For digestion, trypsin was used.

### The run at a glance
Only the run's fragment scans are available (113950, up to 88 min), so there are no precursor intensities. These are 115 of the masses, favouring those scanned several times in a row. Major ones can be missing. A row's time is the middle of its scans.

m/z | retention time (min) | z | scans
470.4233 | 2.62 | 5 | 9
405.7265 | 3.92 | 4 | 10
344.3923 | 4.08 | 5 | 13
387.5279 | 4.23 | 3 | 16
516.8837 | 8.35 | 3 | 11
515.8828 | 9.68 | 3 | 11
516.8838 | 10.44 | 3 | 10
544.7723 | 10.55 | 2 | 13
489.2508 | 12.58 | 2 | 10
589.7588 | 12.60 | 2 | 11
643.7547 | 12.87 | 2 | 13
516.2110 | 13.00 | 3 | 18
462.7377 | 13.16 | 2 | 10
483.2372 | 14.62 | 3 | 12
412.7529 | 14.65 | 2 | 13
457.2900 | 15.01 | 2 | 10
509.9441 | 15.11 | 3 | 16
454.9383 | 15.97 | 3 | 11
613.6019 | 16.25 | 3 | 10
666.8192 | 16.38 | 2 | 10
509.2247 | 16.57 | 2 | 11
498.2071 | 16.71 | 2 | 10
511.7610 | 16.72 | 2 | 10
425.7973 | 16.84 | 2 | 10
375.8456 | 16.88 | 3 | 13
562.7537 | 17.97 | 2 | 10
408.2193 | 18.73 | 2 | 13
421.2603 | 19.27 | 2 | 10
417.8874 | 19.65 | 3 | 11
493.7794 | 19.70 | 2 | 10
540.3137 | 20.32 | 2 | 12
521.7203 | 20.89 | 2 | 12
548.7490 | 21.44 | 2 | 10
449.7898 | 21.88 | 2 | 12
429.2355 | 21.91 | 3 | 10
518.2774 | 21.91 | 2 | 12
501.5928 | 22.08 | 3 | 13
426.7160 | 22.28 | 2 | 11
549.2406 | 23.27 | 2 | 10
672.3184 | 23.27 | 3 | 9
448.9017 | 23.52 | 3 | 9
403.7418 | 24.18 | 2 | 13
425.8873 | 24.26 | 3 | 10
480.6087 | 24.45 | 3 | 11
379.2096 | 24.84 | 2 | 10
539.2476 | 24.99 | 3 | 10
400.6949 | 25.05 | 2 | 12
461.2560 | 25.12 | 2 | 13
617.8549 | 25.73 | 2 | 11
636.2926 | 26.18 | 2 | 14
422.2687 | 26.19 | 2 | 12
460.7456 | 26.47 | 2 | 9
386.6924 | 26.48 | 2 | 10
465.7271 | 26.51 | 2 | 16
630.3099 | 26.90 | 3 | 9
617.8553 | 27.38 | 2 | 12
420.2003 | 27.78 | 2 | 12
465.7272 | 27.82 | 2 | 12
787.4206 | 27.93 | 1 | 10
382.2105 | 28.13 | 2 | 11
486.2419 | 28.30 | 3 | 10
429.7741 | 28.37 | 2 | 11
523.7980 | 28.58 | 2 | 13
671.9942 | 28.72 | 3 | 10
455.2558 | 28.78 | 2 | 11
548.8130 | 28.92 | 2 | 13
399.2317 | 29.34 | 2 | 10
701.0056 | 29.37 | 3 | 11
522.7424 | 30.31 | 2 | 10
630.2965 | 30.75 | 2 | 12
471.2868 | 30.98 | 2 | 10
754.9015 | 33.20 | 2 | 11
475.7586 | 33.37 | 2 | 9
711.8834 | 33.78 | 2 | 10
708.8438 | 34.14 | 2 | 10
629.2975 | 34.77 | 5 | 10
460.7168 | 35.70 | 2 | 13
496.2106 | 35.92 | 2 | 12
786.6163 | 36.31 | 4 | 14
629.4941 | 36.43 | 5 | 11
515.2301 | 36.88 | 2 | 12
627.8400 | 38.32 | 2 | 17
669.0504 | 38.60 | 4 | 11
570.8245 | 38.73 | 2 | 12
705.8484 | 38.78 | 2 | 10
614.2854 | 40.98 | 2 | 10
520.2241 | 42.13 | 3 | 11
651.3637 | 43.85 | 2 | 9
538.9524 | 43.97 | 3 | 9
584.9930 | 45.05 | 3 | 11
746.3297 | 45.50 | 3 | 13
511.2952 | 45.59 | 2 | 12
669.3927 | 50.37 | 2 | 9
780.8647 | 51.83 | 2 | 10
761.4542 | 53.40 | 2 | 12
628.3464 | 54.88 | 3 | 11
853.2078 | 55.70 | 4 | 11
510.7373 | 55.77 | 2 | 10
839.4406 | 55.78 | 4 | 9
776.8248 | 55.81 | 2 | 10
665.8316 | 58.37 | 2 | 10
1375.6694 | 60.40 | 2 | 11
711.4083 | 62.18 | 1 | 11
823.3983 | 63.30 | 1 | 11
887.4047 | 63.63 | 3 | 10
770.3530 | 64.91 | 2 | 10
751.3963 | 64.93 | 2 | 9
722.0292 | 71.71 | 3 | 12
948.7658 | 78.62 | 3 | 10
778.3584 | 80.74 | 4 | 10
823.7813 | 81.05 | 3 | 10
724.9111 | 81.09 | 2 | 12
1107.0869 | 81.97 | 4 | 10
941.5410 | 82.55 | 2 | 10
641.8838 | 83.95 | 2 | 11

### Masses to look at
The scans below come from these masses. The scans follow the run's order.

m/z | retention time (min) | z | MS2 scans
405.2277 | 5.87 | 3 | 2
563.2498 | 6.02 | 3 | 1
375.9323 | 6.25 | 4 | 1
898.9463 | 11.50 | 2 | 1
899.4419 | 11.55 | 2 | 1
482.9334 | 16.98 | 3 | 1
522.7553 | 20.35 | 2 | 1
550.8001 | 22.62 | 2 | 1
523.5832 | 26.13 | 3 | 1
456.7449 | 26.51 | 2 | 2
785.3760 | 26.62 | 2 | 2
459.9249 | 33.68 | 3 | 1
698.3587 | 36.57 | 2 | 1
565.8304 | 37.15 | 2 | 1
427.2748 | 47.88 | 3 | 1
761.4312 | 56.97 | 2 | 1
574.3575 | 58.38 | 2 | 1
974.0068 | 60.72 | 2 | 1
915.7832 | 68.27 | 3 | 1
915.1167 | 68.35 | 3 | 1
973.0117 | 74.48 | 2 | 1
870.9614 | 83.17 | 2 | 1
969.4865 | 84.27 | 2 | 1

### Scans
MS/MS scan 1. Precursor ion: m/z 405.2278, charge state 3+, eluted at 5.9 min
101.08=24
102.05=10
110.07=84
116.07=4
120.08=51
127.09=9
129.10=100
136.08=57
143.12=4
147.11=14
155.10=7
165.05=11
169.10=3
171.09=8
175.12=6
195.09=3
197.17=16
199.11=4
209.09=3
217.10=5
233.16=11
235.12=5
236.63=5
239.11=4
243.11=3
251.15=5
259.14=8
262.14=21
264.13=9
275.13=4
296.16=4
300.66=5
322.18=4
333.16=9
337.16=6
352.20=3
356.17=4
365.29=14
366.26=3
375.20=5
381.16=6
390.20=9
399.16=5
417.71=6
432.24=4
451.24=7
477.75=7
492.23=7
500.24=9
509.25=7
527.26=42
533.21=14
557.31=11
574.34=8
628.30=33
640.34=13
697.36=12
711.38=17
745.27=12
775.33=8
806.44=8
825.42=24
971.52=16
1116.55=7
Fragment assignments:
110.07 H immonium
120.08 F immonium
147.11 y1
264.13 y4++
333.16 internal FNA
375.20 internal IFN
390.20 y3
527.26 y4
557.31 b5-NH3
640.34 y5
711.38 y6
825.42 y7
Proposed sequence: KIFNAIHENK (high)

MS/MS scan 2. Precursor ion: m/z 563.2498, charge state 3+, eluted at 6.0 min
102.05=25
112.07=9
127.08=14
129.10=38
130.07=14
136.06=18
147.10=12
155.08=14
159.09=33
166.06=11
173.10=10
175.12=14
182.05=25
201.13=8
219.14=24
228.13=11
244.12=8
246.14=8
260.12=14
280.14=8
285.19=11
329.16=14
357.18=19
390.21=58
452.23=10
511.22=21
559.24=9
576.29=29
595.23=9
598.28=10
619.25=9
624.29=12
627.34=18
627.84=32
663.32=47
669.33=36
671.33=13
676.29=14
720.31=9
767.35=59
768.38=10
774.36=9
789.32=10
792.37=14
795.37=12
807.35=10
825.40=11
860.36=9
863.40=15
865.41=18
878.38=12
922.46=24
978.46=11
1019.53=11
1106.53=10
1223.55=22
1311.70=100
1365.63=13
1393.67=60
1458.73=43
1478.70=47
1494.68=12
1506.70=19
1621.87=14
Fragment assignments:
102.05 a1
159.09 W immonium
175.12 y1
260.12 internal TSA
280.14 y5-NH3++
390.21 y4
576.29 y5
663.32 y6
720.31 b7-H2O
774.36 y7-H2O
792.37 y7
863.40 y8
878.38 b9-H2O
Proposed sequence: ENAGHQTSAESWGTGR (fairly high)

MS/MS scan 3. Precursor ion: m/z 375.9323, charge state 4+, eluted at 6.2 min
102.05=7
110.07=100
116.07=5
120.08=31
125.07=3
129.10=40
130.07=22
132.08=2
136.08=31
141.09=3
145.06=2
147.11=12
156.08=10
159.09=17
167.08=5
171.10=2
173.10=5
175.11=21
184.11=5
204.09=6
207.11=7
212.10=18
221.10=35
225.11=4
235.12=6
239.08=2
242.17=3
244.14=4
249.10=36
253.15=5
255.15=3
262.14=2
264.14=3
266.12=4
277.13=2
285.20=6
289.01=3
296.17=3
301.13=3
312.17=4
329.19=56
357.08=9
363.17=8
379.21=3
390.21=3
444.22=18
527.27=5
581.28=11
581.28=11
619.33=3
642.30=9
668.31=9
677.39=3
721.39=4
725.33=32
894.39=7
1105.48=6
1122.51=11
Fragment assignments:
110.07 H immonium
145.06 internal GS
159.09 W immonium
184.11 internal PN-CO
212.10 internal PN
235.12 internal HP
255.15 y2-NH3
266.12 internal QH
301.13 internal NW
312.17 y3-NH3
329.19 y3
363.17 y7++
379.21 b3
444.22 y4
581.28 y5
668.31 y6
725.33 y7
894.39 y8-NH3
1105.48 y10-NH3
1122.51 y10
Proposed sequence: LQHPNWGSHN[Deamidated]GPR (high)

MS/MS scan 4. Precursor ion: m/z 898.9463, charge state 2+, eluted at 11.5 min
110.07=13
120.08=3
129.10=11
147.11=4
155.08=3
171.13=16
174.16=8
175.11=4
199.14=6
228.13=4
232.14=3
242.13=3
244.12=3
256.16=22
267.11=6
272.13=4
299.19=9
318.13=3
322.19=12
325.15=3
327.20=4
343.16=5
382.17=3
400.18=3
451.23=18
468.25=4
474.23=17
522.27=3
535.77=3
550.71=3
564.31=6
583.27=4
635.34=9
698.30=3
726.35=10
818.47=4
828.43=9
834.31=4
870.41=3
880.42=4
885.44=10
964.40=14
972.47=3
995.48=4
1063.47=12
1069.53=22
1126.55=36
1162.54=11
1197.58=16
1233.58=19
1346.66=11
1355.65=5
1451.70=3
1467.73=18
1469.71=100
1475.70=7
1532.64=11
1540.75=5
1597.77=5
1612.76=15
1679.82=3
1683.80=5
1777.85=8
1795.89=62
Fragment assignments:
110.07 H immonium
120.08 F immonium
322.19 b3
451.23 b4
468.25 y4
564.31 b5
583.27 y5
698.30 y6
964.40 y8
1063.47 y9
1162.54 y10
1233.58 y11
1346.66 y12
1475.70 y13
1612.76 y14
1683.80 y15
Proposed sequence: IAHEIAVVHEDDSSFK (high)

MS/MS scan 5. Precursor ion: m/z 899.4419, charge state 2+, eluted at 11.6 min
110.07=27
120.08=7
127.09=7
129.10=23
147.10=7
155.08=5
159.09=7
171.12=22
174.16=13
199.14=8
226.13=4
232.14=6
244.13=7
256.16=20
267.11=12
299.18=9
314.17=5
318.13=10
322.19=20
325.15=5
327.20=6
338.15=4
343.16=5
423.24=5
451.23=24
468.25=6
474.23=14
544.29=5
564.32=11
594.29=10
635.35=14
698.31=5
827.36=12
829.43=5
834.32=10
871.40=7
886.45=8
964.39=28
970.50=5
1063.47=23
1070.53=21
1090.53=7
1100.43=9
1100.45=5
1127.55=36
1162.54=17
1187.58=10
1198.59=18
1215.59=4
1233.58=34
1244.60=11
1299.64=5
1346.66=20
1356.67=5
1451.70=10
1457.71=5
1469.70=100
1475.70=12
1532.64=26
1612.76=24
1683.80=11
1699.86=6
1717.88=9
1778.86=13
Fragment assignments:
110.07 H immonium
120.08 F immonium
129.10 y1-H2O
314.17 internal EIA
322.19 b3
338.15 internal AHE
423.24 a4
451.23 b4
468.25 y4
564.32 b5
635.35 b6
698.31 y6
1063.47 y9
1162.54 y10
1233.58 y11
1346.66 y12
1457.71 y13-H2O
1475.70 y13
1612.76 y14
1683.80 y15
Proposed sequence: IAHEIAVVHEDDSSFK isolated at M+1 (high)

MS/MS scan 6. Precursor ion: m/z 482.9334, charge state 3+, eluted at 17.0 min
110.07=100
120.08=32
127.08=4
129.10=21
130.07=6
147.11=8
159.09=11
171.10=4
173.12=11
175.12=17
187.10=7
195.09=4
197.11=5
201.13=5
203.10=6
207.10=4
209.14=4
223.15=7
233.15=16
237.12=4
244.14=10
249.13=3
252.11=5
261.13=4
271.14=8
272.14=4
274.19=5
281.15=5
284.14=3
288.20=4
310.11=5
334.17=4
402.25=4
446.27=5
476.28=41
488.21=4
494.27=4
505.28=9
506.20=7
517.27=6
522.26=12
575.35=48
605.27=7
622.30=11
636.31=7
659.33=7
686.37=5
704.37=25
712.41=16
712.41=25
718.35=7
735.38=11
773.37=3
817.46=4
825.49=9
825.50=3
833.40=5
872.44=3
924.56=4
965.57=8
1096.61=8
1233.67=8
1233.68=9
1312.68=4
Fragment assignments:
110.07 H immonium
175.12 y1
195.09 internal HG
310.11 internal HGD
476.28 y4
506.20 b5-NH3
575.35 y5
605.27 b6-NH3
712.41 y6
718.35 b7-NH3
735.38 b7
825.49 y7
872.44 b8
924.56 y8
1096.61 y10
1233.67 y11
Proposed sequence: VNHGDVLHVSTLR (high)

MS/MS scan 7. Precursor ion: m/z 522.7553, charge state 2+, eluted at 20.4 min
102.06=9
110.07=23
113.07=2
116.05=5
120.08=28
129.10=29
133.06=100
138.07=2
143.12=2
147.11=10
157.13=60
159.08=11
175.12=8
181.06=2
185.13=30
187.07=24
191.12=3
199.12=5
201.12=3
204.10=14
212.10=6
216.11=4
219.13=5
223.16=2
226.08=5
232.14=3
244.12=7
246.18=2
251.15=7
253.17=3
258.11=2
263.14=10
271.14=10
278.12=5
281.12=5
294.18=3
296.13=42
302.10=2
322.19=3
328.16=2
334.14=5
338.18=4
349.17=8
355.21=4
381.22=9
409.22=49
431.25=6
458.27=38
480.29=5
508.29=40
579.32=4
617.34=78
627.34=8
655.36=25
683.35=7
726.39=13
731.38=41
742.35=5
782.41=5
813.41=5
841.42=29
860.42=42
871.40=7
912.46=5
Fragment assignments:
110.07 H immonium
120.08 F immonium
133.06 y1
159.08 b2
187.07 y2-NH3
204.10 y2
223.16 internal HL-CO
251.15 internal HL
278.12 b3-H2O
296.13 b3
302.10 y3-NH3
322.19 internal AHL
334.14 internal FAD
381.22 a4
409.22 b4
480.29 a5
508.29 b5
655.36 b6
726.39 b7
731.38 y7-H2O
841.42 b8
912.46 b9
Proposed sequence: SAHLVFADAN (fairly high)

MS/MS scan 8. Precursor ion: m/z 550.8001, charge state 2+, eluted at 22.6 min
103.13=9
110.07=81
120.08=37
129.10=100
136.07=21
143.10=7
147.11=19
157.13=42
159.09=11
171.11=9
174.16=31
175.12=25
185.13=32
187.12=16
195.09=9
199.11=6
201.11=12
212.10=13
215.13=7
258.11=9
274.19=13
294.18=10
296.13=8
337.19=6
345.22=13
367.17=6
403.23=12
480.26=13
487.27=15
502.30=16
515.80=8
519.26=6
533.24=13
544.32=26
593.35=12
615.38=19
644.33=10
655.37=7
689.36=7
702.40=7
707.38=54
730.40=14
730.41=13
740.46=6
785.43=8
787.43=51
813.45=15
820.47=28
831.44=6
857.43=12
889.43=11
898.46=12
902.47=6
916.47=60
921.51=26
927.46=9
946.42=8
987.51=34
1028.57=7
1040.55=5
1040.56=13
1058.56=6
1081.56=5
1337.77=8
Fragment assignments:
157.13 a2
175.12 y1
185.13 b2
274.19 y2
403.23 y3
502.30 y4
615.38 y5
730.41 y6
787.43 y7
898.46 y8-H2O
916.47 y8
987.51 y9
Proposed sequence: LAEGDLVEVR (high)
Further peaks fit a co-eluting peptide: TGHALLHTLYGQALR (3+, m/z 550.97): b3 296.13, b4 367.17, y5 544.32, y6 707.38, b7 730.40, y7 820.47, b8 831.44, y8 921.51

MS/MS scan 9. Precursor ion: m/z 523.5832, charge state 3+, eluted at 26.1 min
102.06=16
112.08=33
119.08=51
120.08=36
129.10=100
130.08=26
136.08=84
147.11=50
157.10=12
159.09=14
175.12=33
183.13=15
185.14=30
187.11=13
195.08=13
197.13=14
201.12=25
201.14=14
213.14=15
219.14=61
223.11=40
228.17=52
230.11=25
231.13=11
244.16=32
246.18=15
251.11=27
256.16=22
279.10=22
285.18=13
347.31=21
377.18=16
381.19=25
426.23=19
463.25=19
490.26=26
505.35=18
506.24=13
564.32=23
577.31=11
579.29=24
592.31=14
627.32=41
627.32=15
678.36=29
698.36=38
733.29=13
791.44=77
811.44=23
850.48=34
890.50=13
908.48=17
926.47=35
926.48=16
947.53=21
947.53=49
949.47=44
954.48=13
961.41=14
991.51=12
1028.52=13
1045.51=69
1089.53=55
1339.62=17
Fragment assignments:
136.08 Y immonium
175.12 y1
377.18 y3
490.26 y4
627.32 y5
698.36 y6
811.44 y7
926.47 y8
1089.53 y9
1339.62 y11
Proposed sequence: TQSYYDLAHLSDR (high)

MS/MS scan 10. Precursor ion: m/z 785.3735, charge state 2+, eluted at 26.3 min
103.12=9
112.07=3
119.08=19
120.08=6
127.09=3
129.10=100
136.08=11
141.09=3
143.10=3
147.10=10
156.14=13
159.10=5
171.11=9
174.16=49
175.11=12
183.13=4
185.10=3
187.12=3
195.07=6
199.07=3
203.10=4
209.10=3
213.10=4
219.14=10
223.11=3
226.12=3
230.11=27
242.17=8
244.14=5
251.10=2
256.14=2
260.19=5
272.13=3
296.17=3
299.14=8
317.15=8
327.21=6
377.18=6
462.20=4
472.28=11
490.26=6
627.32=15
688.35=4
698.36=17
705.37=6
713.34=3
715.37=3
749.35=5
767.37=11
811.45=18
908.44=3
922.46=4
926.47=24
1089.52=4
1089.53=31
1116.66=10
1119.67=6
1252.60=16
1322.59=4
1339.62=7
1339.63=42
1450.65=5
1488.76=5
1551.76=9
Fragment assignments:
136.08 Y immonium
230.11 b2
299.14 b3-H2O
317.15 b3
377.18 y3
462.20 b4-H2O
490.26 y4
627.32 y5
698.36 y6
811.45 y7
926.47 y8
1089.53 y9
1252.60 y10
1322.59 y11-NH3
1339.63 y11
1450.65 y12-NH3
Proposed sequence: TQSYYDLAHLSDR isolated at M+1 (high)

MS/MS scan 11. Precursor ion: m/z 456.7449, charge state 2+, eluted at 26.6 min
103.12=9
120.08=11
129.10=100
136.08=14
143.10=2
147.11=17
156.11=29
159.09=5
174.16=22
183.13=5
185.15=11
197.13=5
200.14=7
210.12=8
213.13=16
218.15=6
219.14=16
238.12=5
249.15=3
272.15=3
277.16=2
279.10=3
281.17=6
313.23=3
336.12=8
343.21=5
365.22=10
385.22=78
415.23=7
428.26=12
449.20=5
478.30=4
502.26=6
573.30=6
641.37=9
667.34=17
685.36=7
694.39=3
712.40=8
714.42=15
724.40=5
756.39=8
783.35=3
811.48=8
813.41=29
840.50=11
Fragment assignments:
120.08 F immonium
129.10 a2
136.08 Y immonium
147.11 y1
200.14 y2-H2O
218.15 y2
336.12 internal GDY
365.22 y3
449.20 internal GDYL
478.30 y4
641.37 y5
756.39 y6
813.41 y7
Proposed sequence: VGDYLFAK (high)

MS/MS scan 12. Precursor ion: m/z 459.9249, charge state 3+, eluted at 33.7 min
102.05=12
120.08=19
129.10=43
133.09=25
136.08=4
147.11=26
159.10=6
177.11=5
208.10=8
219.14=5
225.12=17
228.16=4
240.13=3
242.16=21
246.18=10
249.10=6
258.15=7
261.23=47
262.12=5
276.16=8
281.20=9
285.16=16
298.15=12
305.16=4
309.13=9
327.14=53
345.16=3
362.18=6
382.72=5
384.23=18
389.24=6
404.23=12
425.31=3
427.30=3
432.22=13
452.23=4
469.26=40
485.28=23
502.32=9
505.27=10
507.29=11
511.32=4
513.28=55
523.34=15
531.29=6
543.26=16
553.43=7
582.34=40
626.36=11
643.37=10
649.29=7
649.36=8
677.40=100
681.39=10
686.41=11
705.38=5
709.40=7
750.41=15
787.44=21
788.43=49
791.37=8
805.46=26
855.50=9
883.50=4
Fragment assignments:
102.05 E immonium
147.11 y1
258.15 y2-H2O
276.16 y2
384.23 b3
389.24 y3
485.28 a4
502.32 y4
513.28 b4
626.36 b5
649.36 y5
686.41 y6-CH4SO
709.40 b6-H2O
750.41 y6
Proposed sequence: RINELTM[Oxidation]LIEK isolated at M+2 (high)

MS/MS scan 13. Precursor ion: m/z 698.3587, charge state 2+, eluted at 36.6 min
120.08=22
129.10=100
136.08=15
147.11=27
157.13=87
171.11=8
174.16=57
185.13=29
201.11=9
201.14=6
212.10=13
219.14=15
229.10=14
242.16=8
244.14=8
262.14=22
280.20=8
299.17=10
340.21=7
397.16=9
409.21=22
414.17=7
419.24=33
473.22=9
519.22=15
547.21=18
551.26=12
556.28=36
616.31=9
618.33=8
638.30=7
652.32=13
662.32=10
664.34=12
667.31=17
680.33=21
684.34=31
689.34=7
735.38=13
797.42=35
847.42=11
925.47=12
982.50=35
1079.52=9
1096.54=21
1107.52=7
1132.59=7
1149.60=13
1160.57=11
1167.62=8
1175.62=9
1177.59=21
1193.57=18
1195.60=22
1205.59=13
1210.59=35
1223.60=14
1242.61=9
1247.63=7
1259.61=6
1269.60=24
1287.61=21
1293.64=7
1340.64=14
Fragment assignments:
120.08 F immonium
129.10 y1-H2O
157.13 a2
262.14 y2
299.17 b3
409.21 y3
414.17 internal NNGQ
556.28 y4
667.31 y5-NH3
684.34 y5
689.34 p-NH3++
797.42 y6
925.47 y7
982.50 y8
1079.52 y9-NH3
1096.54 y9
1193.57 y10-NH3
1210.59 y10
Proposed sequence: AINNGQIQFFDK isolated at M+1 (high)

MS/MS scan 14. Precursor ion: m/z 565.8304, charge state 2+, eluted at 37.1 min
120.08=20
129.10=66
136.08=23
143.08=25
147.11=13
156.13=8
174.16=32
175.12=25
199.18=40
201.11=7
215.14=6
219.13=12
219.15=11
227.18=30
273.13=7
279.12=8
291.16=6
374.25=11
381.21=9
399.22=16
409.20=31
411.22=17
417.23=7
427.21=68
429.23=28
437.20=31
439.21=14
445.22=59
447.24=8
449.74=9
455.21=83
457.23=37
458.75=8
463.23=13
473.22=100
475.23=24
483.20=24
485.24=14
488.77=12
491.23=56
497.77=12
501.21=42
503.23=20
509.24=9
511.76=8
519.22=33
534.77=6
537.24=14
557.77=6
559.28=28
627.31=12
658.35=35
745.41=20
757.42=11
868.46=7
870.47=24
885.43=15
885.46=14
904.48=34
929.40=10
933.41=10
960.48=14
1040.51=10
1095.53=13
Fragment assignments:
120.08 F immonium
129.10 y1-H2O
199.18 a2
227.18 b2
291.16 y3
374.25 b3
485.24 y6-NH3
559.28 y7
658.35 y8
757.42 y9
904.48 y10
Proposed sequence: IIFVVGGPGSGK (medium)

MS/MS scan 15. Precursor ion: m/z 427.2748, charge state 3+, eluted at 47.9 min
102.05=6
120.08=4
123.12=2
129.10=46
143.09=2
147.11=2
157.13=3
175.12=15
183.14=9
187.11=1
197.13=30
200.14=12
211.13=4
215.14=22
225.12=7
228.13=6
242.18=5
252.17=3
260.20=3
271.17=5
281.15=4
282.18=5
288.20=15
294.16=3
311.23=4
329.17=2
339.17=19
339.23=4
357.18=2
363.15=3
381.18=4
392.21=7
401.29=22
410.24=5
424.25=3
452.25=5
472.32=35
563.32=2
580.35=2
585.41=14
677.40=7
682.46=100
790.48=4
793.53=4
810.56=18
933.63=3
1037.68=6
Fragment assignments:
102.05 a1
175.12 y1
200.14 internal LN-CO
215.14 a2
225.12 b2-H2O
228.13 internal LN
288.20 y2
339.17 b3-H2O
357.18 b3
401.29 y3
452.25 b4-H2O
472.32 y4
580.35 b5-H2O
585.41 y5
677.40 b6-H2O
682.46 y6
790.48 b7-H2O
793.53 y7-NH3
810.56 y7
1037.68 y9
Proposed sequence: ELNLKPLALIR (high)

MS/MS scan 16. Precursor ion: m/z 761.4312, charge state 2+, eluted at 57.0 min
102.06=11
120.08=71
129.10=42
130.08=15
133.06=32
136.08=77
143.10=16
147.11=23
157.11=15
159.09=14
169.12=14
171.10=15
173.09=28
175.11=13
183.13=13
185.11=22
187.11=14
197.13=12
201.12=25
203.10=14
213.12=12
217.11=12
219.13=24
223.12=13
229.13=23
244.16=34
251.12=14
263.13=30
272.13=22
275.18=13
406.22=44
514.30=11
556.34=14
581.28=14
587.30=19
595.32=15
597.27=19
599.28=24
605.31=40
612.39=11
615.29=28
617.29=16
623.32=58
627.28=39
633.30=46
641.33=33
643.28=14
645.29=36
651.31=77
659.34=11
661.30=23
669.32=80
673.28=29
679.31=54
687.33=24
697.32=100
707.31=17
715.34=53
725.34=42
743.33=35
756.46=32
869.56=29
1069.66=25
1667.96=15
Fragment assignments:
129.10 y1-H2O
136.08 Y immonium
147.11 y1
203.10 b2
556.34 y5
756.46 y7
869.56 y8
1069.66 y10
Proposed sequence: TTSYSLLSIAQLPK (fairly high)

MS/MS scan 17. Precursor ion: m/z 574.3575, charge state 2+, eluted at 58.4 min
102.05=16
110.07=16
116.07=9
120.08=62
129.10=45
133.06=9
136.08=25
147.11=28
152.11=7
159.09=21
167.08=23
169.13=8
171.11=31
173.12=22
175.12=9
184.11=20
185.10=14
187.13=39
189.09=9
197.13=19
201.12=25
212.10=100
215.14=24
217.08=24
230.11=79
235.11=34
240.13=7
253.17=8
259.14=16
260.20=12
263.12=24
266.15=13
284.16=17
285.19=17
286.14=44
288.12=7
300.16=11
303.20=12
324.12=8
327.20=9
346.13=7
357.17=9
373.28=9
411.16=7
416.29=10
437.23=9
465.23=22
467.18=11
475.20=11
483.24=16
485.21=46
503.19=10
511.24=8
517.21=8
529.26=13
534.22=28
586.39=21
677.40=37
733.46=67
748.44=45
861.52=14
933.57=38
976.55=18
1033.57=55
Fragment assignments:
120.08 F immonium
147.11 y1
197.13 b2-H2O
215.14 b2
260.20 y2
284.16 b3-H2O
327.20 internal GGVL
373.28 y3
586.39 y6
733.46 y7
933.57 y9
Proposed sequence: LTSIFGGVLLK (fairly high)

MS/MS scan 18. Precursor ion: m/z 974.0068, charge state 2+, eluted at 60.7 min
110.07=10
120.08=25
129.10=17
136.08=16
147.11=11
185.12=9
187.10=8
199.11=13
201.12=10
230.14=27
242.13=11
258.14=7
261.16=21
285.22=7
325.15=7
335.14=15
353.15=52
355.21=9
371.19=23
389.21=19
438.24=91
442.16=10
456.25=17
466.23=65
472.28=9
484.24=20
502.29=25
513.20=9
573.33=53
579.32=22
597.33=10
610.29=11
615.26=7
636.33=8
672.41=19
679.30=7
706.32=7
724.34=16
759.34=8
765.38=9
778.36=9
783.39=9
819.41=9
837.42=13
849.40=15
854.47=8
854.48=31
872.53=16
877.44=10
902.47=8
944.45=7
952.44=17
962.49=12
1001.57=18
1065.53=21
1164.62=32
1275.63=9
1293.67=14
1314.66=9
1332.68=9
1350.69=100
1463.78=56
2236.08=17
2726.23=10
Fragment assignments:
129.10 y1-H2O
136.08 Y immonium
201.12 internal SL
258.14 internal SGI
261.16 y2
353.15 b4-H2O
389.21 y3
456.25 a5
466.23 b5-H2O
484.24 b5
502.29 y4
573.33 y5
579.32 b6-H2O
597.33 b6
636.33 b7-H2O
672.41 y6
765.38 b8-H2O
783.39 b8
872.53 y8
1001.57 y9
1164.62 y10
1275.63 b12
1293.67 y11
1332.68 y12-H2O
1350.69 y12
1463.78 y13
Proposed sequence: EPSGIIGEYESLVAIQNK (high)

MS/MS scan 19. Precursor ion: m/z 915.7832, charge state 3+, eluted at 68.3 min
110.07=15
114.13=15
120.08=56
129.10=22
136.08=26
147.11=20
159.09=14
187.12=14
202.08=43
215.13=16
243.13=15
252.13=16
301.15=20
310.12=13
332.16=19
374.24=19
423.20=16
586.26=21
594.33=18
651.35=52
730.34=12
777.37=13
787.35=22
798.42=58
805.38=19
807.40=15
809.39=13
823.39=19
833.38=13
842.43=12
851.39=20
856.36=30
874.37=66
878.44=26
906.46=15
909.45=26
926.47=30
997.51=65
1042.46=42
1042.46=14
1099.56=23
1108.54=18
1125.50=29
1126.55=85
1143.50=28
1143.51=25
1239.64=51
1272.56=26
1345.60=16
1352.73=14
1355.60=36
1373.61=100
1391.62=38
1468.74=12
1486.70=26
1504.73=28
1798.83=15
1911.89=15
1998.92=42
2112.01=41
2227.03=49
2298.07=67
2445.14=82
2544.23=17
Fragment assignments:
110.07 H immonium
120.08 F immonium
136.08 Y immonium
202.08 internal SGG
243.13 internal IE
310.12 b3
374.24 y3
423.20 b4
586.26 b5
594.33 y5
651.35 y6
798.42 y7
809.39 b16++
842.43 y15-H2O++
856.36 b9-H2O
874.37 b9
878.44 y16-NH3++
909.45 b18++
926.47 y8
997.51 y9
1042.46 b11
1108.54 y10-H2O
1125.50 b12-H2O
1126.55 y10
1143.50 b12
1239.64 y11
1272.56 b13-H2O
1352.73 y12
1373.61 b14-H2O
1391.62 b14
1486.70 b15-H2O
1504.73 b15
Proposed sequence: N[Deamidated]GHLYSGGSPATFTLIEAQFGGYNLK isolated at M+2 (fairly high)

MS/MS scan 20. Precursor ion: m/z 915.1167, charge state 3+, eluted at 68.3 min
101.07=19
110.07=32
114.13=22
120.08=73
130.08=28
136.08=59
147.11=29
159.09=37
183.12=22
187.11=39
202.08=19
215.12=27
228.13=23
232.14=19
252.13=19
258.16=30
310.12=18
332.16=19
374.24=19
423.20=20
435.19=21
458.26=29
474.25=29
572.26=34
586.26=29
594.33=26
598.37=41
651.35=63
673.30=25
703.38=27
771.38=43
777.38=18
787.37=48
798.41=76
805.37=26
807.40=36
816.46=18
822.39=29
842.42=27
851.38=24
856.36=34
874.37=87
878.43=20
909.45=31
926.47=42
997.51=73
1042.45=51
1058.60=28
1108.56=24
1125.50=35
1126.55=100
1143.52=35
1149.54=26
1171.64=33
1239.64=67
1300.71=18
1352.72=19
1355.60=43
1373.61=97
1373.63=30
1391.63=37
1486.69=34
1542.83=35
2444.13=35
Fragment assignments:
101.07 Q immonium
110.07 H immonium
120.08 F immonium
136.08 Y immonium
202.08 internal SGG
228.13 internal NL
310.12 b3
374.24 y3
423.20 b4
572.26 b12++
586.26 b5
594.33 y5
651.35 y6
673.30 b6
798.41 y7
856.36 b9-H2O
874.37 b9
909.45 b18++
926.47 y8
997.51 y9
1042.45 b11
1108.56 y10-H2O
1125.50 b12-H2O
1126.55 y10
1143.52 b12
1239.64 y11
1352.72 y12
1373.61 b14-H2O
1391.63 b14
1486.69 b15-H2O
Proposed sequence: N[Deamidated]GHLYSGGSPATFTLIEAQFGGYNLK (high)

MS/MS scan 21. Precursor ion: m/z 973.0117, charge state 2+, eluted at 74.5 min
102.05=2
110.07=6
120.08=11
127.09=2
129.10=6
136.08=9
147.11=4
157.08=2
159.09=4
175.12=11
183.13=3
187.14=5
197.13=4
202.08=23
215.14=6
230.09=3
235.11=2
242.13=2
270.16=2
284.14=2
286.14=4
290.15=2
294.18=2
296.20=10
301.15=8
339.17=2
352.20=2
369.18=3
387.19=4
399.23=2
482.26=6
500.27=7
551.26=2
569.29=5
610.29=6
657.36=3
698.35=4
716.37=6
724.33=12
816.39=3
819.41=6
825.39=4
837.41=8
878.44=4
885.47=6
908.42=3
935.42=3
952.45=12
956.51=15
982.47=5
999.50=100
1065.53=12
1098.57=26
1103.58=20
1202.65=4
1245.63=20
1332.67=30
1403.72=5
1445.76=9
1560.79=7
Fragment assignments:
120.08 F immonium
175.12 y1
197.13 b2-H2O
215.14 b2
235.11 internal SF
286.14 internal VAD
290.15 y2
296.20 b3-H2O
387.19 internal TVAD
399.23 internal VADL
482.26 b5-H2O
500.27 b5
716.37 y6
982.47 y8-NH3
999.50 y8
1098.57 y9
1245.63 y10
1332.67 y11
1445.76 y12
1560.79 y13
Proposed sequence: ITVADLSFVPWNNVVDR (high)

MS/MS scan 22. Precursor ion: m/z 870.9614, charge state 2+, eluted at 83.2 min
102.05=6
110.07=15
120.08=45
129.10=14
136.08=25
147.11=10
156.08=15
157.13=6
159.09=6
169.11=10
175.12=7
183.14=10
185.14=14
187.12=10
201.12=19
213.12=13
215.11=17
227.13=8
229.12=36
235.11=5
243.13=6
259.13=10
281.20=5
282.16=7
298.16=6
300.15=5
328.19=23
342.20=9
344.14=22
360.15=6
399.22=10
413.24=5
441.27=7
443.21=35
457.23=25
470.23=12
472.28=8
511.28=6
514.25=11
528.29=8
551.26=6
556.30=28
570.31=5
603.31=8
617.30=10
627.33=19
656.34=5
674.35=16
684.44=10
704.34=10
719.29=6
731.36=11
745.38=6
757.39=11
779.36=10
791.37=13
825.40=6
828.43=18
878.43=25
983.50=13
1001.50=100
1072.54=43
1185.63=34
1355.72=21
Fragment assignments:
110.07 H immonium
120.08 F immonium
156.08 y1
201.12 a2
229.12 b2
235.11 internal SF
342.20 b3
344.14 internal DID
441.27 internal IDVL
443.21 internal DIDV
457.23 b4
470.23 y5
556.30 b5
603.31 internal PLSSFA
617.30 y6
704.34 y7
791.37 y8
983.50 y10-H2O
1001.50 y10
1072.54 y11
1185.63 y12
Proposed sequence: IDIDVLAPLSSFAATAH (high)

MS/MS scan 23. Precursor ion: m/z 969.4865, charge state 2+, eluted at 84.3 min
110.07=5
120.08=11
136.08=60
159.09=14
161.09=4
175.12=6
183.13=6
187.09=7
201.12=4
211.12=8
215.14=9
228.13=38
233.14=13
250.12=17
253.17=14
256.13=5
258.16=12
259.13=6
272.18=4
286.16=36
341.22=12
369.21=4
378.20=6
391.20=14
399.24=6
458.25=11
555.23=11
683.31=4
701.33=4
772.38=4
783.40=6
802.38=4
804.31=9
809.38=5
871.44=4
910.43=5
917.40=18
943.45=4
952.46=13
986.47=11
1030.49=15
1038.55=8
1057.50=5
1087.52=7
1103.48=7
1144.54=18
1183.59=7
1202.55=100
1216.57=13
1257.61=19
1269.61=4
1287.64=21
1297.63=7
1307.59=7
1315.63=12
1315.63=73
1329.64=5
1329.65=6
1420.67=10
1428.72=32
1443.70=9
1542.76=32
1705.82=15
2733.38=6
Fragment assignments:
110.07 H immonium
136.08 Y immonium
159.09 W immonium
215.14 y2-H2O
228.13 internal LN
258.16 a2
286.16 b2
341.22 internal ILN
378.20 y3-H2O
391.20 internal LNY
399.24 b3
871.44 b7
986.47 b8
1087.52 b9
1202.55 b10
1287.64 a11
1297.63 b11-H2O
1315.63 b11
1428.72 b12
1542.76 b13
1705.82 b14
Proposed sequence: VWLSFTHDTDILNYLT (high)

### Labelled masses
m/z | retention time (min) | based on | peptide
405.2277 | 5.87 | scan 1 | KIFNAIHENK
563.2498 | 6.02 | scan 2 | ENAGHQTSAESWGTGR
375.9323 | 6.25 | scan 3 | LQHPNWGSHN[Deamidated]GPR
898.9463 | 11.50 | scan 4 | IAHEIAVVHEDDSSFK
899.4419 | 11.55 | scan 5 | IAHEIAVVHEDDSSFK isolated at M+1
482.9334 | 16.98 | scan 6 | VNHGDVLHVSTLR
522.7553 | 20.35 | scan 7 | SAHLVFADAN
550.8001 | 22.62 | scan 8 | LAEGDLVEVR
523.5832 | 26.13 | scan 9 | TQSYYDLAHLSDR
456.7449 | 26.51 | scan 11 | VGDYLFAK
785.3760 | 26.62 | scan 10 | TQSYYDLAHLSDR isolated at M+1
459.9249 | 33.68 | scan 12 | RINELTM[Oxidation]LIEK isolated at M+2
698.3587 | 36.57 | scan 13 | AINNGQIQFFDK isolated at M+1
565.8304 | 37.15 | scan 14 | IIFVVGGPGSGK (uncertain)
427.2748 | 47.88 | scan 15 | ELNLKPLALIR
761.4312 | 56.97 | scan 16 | TTSYSLLSIAQLPK
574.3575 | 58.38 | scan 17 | LTSIFGGVLLK
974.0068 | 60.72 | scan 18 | EPSGIIGEYESLVAIQNK
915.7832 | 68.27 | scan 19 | N[Deamidated]GHLYSGGSPATFTLIEAQFGGYNLK isolated at M+2
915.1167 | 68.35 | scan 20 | N[Deamidated]GHLYSGGSPATFTLIEAQFGGYNLK
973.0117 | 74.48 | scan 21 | ITVADLSFVPWNNVVDR
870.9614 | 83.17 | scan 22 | IDIDVLAPLSSFAATAH
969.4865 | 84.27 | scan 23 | VWLSFTHDTDILNYLT